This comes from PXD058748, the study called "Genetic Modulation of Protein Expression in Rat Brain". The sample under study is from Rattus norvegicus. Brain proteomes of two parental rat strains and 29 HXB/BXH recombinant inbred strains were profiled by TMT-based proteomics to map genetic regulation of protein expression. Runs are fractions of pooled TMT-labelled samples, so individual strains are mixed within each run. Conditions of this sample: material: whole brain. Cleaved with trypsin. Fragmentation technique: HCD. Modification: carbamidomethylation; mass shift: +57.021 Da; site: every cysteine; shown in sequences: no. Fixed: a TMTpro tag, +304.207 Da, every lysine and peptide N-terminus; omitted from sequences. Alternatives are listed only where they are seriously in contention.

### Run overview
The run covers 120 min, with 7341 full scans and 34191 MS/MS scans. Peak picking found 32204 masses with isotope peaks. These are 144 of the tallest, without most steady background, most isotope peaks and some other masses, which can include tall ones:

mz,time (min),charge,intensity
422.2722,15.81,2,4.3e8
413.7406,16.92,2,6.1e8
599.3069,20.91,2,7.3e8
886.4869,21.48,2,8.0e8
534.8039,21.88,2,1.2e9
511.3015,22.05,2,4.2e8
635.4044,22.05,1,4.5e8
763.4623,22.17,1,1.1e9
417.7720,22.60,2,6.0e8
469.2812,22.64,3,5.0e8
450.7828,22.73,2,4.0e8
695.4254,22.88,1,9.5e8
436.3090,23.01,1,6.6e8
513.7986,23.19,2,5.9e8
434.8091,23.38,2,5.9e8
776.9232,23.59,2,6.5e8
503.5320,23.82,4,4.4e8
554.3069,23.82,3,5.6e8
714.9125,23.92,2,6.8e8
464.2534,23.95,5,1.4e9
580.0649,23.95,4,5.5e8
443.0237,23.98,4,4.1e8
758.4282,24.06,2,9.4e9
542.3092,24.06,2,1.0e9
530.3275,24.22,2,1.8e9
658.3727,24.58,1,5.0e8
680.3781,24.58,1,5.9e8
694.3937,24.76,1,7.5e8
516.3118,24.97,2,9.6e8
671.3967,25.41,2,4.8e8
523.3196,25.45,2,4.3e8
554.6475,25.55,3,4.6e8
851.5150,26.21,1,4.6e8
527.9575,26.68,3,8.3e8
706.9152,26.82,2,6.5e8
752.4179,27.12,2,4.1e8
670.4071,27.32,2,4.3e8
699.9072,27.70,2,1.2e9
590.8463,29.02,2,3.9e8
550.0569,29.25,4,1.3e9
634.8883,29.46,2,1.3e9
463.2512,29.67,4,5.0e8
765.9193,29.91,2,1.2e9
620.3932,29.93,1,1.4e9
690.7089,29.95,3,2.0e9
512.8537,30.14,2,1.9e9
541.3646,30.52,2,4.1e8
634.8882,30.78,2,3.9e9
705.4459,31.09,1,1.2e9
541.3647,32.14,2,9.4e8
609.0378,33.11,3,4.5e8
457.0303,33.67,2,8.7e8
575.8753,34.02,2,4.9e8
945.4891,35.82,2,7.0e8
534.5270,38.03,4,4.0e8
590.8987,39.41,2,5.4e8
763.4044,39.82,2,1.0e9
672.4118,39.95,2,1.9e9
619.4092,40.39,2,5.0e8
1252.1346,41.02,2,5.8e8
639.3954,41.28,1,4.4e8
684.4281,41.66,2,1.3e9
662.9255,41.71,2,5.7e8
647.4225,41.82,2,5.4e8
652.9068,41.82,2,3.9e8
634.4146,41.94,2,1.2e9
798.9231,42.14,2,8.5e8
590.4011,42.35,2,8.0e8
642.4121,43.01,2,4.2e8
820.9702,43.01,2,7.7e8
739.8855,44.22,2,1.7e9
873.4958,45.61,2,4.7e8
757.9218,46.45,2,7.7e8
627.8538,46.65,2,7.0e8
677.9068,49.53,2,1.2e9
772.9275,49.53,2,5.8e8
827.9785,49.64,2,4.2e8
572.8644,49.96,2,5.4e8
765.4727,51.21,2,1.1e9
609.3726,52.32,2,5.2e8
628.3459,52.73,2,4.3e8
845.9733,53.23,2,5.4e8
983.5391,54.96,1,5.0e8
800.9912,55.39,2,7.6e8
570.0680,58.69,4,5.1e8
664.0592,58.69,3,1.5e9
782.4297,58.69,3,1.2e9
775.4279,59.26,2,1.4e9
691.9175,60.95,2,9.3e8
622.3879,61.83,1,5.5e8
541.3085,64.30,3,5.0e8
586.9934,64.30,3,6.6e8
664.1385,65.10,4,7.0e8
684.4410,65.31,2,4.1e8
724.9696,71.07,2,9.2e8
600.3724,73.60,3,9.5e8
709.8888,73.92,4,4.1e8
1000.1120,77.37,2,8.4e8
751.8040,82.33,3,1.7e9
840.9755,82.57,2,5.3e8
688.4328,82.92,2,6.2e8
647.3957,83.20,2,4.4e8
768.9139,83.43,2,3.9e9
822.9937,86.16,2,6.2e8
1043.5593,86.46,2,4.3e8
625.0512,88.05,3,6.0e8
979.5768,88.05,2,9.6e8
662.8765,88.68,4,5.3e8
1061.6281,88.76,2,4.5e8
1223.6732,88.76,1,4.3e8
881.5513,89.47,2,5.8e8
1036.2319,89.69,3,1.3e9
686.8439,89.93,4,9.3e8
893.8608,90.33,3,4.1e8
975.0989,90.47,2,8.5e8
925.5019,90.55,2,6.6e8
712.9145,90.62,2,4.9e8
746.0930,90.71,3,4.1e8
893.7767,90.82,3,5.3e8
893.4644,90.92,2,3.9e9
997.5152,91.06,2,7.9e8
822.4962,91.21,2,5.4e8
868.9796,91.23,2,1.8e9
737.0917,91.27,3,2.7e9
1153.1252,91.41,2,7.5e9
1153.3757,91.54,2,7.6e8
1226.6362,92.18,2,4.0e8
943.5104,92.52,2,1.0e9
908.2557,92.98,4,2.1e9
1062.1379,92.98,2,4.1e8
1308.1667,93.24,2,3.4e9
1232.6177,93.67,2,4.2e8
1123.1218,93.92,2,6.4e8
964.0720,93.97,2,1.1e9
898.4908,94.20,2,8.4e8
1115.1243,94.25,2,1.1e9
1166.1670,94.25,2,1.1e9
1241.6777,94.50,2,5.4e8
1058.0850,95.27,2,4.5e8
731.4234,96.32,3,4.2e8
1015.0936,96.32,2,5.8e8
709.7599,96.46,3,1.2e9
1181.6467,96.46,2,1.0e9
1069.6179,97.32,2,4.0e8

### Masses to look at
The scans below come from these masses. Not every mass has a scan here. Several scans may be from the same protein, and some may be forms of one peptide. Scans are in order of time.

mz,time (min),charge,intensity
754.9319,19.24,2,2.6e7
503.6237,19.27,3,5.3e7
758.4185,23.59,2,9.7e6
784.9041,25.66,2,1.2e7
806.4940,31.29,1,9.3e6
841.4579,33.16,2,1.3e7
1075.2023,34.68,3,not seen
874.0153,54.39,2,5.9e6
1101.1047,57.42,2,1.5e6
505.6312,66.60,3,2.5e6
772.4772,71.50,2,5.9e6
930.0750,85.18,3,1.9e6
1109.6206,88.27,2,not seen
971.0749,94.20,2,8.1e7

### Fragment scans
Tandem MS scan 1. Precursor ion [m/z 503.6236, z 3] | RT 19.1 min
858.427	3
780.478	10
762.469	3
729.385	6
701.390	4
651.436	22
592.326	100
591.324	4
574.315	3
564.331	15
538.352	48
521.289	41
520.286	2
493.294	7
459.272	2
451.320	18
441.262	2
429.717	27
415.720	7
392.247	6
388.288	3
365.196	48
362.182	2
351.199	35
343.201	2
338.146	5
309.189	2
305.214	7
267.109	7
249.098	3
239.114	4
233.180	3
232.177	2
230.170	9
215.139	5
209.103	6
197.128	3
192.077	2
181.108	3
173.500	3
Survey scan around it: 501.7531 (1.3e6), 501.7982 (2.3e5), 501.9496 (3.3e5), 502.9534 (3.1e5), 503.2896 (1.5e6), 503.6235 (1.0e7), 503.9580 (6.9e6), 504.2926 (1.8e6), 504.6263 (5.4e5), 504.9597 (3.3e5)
Peptide candidates:
1. YQDFLSK, probability 0.95
Labelled peaks:
whole tag: 305.214
y1: 451.320
y2: 538.352
y3: 651.436
b4: 858.427

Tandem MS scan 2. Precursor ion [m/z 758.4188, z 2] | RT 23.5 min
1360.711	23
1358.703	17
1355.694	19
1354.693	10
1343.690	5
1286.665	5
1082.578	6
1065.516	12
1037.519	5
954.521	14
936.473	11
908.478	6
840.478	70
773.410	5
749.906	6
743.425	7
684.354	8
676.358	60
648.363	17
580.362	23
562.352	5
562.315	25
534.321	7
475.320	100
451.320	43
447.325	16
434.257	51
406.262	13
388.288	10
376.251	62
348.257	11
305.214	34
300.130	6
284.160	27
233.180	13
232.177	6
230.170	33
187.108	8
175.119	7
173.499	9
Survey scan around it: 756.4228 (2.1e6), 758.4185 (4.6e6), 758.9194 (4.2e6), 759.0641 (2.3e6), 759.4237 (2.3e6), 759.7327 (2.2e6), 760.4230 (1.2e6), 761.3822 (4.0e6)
Peptide candidates:
1. EQNPYEK, probability 0.99
Labelled peaks:
whole tag: 305.214
a1: 406.262
b1: 434.257
y1: 451.320
a2: 534.321
b2: 562.315
y2-H2O: 562.352
y2: 580.362
a3: 648.363
b3: 676.358
y3: 743.425
parent-NH3²⁺: 749.906
b4: 773.410
y4: 840.478
a5: 908.478
b5: 936.473
y5: 954.521
a6: 1037.519
b6: 1065.516
y6: 1082.578

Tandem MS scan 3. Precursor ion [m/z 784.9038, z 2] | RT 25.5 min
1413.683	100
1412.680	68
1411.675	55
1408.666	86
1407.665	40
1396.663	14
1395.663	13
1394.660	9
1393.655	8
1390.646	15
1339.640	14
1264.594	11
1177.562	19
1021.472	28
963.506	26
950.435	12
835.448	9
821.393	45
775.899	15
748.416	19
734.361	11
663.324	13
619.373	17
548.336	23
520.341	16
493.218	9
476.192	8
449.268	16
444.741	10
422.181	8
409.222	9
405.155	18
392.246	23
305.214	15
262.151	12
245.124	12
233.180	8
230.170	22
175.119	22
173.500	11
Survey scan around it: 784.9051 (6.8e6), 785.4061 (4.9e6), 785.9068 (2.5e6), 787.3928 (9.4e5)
Peptide candidates:
1. SGVAESAGLACSR, probability 0.99
Labelled peaks:
y1: 175.119
y2-NH3: 245.124
y2: 262.151
whole tag: 305.214
b1: 392.246
y3-NH3: 405.155
y3: 422.181
b2: 449.268
y4-NH3: 476.192
y4: 493.218
a3: 520.341
b3: 548.336
b4: 619.373
y6: 663.324
y7: 734.361
b5: 748.416
parent-H2O²⁺: 775.899
y8: 821.393
b6: 835.448
y9: 950.435
b8: 963.506
y10: 1021.472
y12: 1177.562

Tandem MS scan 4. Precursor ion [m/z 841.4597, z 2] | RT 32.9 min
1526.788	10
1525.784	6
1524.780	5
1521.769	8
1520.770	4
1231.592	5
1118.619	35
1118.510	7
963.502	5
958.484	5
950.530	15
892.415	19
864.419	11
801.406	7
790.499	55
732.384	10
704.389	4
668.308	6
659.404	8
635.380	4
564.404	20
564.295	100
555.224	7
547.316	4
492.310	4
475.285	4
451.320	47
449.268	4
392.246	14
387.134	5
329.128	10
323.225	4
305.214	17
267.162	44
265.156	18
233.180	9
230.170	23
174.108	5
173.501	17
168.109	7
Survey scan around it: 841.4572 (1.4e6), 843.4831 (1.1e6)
Peptide candidates:
1. SGDPACPEIK, probability 0.99
Labelled peaks:
whole tag: 305.214
int. PAC: 329.128
int. CPE: 387.134
b1: 392.246
b2: 449.268
y1: 451.320
int. PACPE: 555.224
b3: 564.295
y2: 564.404
int. PACPEI: 668.308
a5: 704.389
b5: 732.384
y4: 790.499
a6: 864.419
b6: 892.415
y5: 950.530
b8: 1118.510
y7: 1118.619
b9: 1231.592

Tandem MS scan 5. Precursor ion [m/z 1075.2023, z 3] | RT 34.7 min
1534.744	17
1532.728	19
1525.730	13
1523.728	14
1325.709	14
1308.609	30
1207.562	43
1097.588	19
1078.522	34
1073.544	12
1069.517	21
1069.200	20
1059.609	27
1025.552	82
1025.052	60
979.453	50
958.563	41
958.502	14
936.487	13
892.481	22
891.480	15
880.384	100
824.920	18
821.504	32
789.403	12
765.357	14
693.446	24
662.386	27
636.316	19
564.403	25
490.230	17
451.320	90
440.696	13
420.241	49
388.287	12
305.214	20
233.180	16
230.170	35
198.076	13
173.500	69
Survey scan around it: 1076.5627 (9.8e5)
Peptide candidates:
1. DSEEDVVETPAVAHDEHTHQEIK, probability 0.99
Labelled peaks:
whole tag: 305.214
b1: 420.241
y1: 451.320
y2: 564.403
b3: 636.316
y3: 693.446
b4: 765.357
y10²⁺: 789.403
y4: 821.504
y11²⁺: 824.920
b5: 880.384
y14²⁺: 958.502
y5: 958.563
b6: 979.453
y6: 1059.609
parent-H2O³⁺: 1069.200
y16²⁺: 1073.544
b7: 1078.522
b8: 1207.562
b9: 1308.609
y8: 1325.709

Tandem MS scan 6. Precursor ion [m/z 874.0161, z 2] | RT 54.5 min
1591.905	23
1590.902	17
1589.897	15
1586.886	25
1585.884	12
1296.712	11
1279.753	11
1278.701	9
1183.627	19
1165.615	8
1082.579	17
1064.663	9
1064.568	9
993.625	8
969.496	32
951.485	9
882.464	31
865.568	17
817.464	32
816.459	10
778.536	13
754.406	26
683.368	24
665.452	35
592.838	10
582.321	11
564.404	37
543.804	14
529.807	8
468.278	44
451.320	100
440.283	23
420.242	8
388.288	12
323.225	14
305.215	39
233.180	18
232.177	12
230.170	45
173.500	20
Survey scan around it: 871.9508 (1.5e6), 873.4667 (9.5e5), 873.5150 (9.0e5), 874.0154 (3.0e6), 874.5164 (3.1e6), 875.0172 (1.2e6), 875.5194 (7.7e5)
Peptide candidates:
1. YGGTAQSLTLK, probability 0.99
Labelled peaks:
whole tag: 305.215
a1: 440.283
y1: 451.320
b1: 468.278
y2: 564.404
b3: 582.321
y3: 665.452
b4: 683.368
b5: 754.406
y4: 778.536
y5: 865.568
b6: 882.464
b7-H2O: 951.485
b7: 969.496
y6: 993.625
b8-H2O: 1064.568
y7: 1064.663
b8: 1082.579
b9-H2O: 1165.615
b9: 1183.627
b10-H2O: 1278.701
y10: 1279.753
b10: 1296.712

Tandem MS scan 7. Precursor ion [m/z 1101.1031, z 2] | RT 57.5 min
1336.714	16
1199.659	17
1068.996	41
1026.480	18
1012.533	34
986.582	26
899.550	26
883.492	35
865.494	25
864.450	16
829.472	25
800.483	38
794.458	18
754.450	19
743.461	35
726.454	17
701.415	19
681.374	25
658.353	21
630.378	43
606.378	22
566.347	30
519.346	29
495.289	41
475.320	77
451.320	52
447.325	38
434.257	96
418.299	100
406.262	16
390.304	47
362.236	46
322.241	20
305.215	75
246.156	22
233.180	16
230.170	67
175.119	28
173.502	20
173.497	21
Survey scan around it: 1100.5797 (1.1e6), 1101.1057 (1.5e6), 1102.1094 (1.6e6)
Peptide candidates:
1. GLPEQLQEHAIDDK, probability 0.99
Labelled peaks:
whole tag: 305.215
b1: 362.236
a2: 447.325
y1: 451.320
b2: 475.320
y2: 566.347
y3: 681.374
b4: 701.415
y4: 794.458
b5: 829.472
y5: 865.494
b8: 1199.659
b9: 1336.714

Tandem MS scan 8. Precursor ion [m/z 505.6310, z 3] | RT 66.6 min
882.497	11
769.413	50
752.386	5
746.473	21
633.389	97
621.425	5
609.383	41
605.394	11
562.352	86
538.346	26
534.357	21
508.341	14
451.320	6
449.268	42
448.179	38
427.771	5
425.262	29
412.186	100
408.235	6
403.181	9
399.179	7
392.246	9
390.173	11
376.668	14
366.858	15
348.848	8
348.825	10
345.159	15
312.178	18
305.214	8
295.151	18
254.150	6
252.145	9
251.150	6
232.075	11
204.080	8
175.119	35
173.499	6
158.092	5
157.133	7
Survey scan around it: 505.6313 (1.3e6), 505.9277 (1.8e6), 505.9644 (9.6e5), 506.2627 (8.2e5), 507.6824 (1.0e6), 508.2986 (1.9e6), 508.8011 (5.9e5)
Peptide candidates:
1. SGLALCAIIHR, probability 0.99
Labelled peaks:
y1-NH3: 158.092
y1: 175.119
int. CA-CO: 204.080
int. CA: 232.075
int. IH: 251.150
y2-NH3: 295.151
whole tag: 305.214
y2: 312.178
int. ALC: 345.159
b1: 392.246
y3-NH3: 408.235
y3: 425.262
b2: 449.268
a3: 534.357
y4: 538.346
b3: 562.352
a4: 605.394
y5: 609.383
b4: 633.389
b5: 746.473
y6-NH3: 752.386
y6: 769.413
y7: 882.497

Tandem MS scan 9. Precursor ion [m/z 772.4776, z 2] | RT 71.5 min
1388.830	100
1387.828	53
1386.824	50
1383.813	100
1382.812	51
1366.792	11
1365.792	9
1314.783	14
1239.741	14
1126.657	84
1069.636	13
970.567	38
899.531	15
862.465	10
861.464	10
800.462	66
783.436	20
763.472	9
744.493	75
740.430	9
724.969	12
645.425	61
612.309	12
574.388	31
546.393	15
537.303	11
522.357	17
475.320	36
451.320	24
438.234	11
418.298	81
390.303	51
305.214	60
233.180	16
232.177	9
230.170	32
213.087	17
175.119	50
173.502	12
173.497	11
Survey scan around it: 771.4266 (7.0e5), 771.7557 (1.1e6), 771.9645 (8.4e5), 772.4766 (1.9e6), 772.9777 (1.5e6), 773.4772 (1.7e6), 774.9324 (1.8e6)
Peptide candidates:
1. IGVAVPLSGTVAR, probability 0.99
Labelled peaks:
y1: 175.119
whole tag: 305.214
a1: 390.303
b1: 418.298
b2: 475.320
a3: 546.393
b3: 574.388
b4: 645.425
b5: 744.493
parent-H2O²⁺: 763.472
y8-NH3: 783.436
y8: 800.462
y9: 899.531
y10: 970.567
y11: 1069.636
y12: 1126.657

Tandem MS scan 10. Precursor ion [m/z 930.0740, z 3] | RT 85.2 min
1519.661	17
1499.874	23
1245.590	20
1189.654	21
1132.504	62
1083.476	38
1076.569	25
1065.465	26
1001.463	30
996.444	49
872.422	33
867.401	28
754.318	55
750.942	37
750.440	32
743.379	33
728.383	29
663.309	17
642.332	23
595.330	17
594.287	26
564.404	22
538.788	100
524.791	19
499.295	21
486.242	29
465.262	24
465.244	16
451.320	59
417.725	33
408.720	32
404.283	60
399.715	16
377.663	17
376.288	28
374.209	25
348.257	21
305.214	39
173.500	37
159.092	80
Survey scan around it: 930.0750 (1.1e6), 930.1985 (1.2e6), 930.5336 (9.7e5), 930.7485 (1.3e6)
Peptide candidates:
1. CECIESWGGCIMEETGVSHSR, probability 0.99
Labelled peaks:
imm. W: 159.092
whole tag: 305.214
b1: 465.244
y4: 486.242
b2: 594.287
y6: 642.332
y7: 743.379
b3: 754.318
b4: 867.401
y8: 872.422
b5: 996.444
y9: 1001.463
b6-H2O: 1065.465
b6: 1083.476
y10: 1132.504
y11: 1245.590
y14: 1519.661

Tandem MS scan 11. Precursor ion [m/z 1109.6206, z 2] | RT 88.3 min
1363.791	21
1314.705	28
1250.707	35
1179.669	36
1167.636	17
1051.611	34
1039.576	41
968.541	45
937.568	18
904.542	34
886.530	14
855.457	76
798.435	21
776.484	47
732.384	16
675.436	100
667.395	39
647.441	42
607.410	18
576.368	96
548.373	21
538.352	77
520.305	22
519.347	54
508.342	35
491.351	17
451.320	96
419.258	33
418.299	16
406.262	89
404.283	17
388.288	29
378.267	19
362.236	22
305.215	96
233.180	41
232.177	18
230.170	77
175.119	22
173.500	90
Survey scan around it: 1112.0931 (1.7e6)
Peptide candidates:
1. TLGVTQFQALGMESK, probability 0.99
Labelled peaks:
whole tag: 305.215
a1: 378.267
b1: 406.262
y1: 451.320
a2: 491.351
b2: 519.347
y2: 538.352
a3: 548.373
b3: 576.368
a4: 647.441
y3: 667.395
b4: 675.436
b5: 776.484
y4: 798.435
y5: 855.457
b6-H2O: 886.530
b6: 904.542
y6: 968.541
y7: 1039.576
b7: 1051.611
y8: 1167.636
b8: 1179.669
b9: 1250.707
y9: 1314.705
b10: 1363.791

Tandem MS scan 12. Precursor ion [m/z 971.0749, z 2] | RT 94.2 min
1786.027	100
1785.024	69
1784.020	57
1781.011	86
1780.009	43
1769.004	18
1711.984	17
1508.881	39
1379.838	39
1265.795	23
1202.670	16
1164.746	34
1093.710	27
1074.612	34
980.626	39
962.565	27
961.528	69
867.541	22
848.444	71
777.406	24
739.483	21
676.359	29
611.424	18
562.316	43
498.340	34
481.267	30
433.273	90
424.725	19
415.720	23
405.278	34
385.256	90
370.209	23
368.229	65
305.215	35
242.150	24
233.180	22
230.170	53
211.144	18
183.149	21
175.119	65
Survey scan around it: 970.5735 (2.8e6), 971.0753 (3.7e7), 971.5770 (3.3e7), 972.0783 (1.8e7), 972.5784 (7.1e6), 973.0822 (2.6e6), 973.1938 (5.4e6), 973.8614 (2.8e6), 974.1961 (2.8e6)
Peptide candidates:
1. QENTAILQQLLPLR, probability 0.99
Labelled peaks:
y1: 175.119
int. LP-CO: 183.149
int. LP: 211.144
int. LQ: 242.150
whole tag: 305.215
y3-NH3: 368.229
int. LQQ: 370.209
y3: 385.256
a1: 405.278
b1: 433.273
y4: 498.340
b2: 562.316
y5: 611.424
b3: 676.359
y6: 739.483
b4: 777.406
b5: 848.444
y7: 867.541
b6: 961.528
parent-NH3²⁺: 962.565
y8: 980.626
b7: 1074.612
y9: 1093.710
y10: 1164.746
b8: 1202.670
y11: 1265.795
y12: 1379.838
y13: 1508.881

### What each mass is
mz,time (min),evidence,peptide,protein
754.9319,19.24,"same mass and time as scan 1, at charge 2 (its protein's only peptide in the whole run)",YQDFLSK,Efcab6 (rests on one peptide)
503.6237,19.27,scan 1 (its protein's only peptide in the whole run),YQDFLSK,Efcab6 (rests on one peptide)
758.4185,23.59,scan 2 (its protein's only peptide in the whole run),EQNPYEK,Pttg1ip (rests on one peptide)
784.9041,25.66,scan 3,SGVAESAGLACSR,Dnajc6
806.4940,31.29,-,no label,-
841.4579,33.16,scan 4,SGDPACPEIK,Rap1gap
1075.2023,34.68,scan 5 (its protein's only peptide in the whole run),DSEEDVVETPAVAHDEHTHQEIK,Dbt (rests on one peptide)
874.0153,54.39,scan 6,YGGTAQSLTLK,Ap2a1
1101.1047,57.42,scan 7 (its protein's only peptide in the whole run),GLPEQLQEHAIDDK,Safb (rests on one peptide)
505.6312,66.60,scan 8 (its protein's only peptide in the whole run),SGLALCAIIHR,Mical3 (rests on one peptide)
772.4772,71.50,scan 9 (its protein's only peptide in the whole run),IGVAVPLSGTVAR,Usp31 (rests on one peptide)
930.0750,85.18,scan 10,CECIESWGGCIMEETGVSHSR,Adam23
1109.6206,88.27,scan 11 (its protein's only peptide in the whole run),TLGVTQFQALGMESK,Srd5a3 (rests on one peptide)
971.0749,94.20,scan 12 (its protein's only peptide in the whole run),QENTAILQQLLPLR,Nln (rests on one peptide)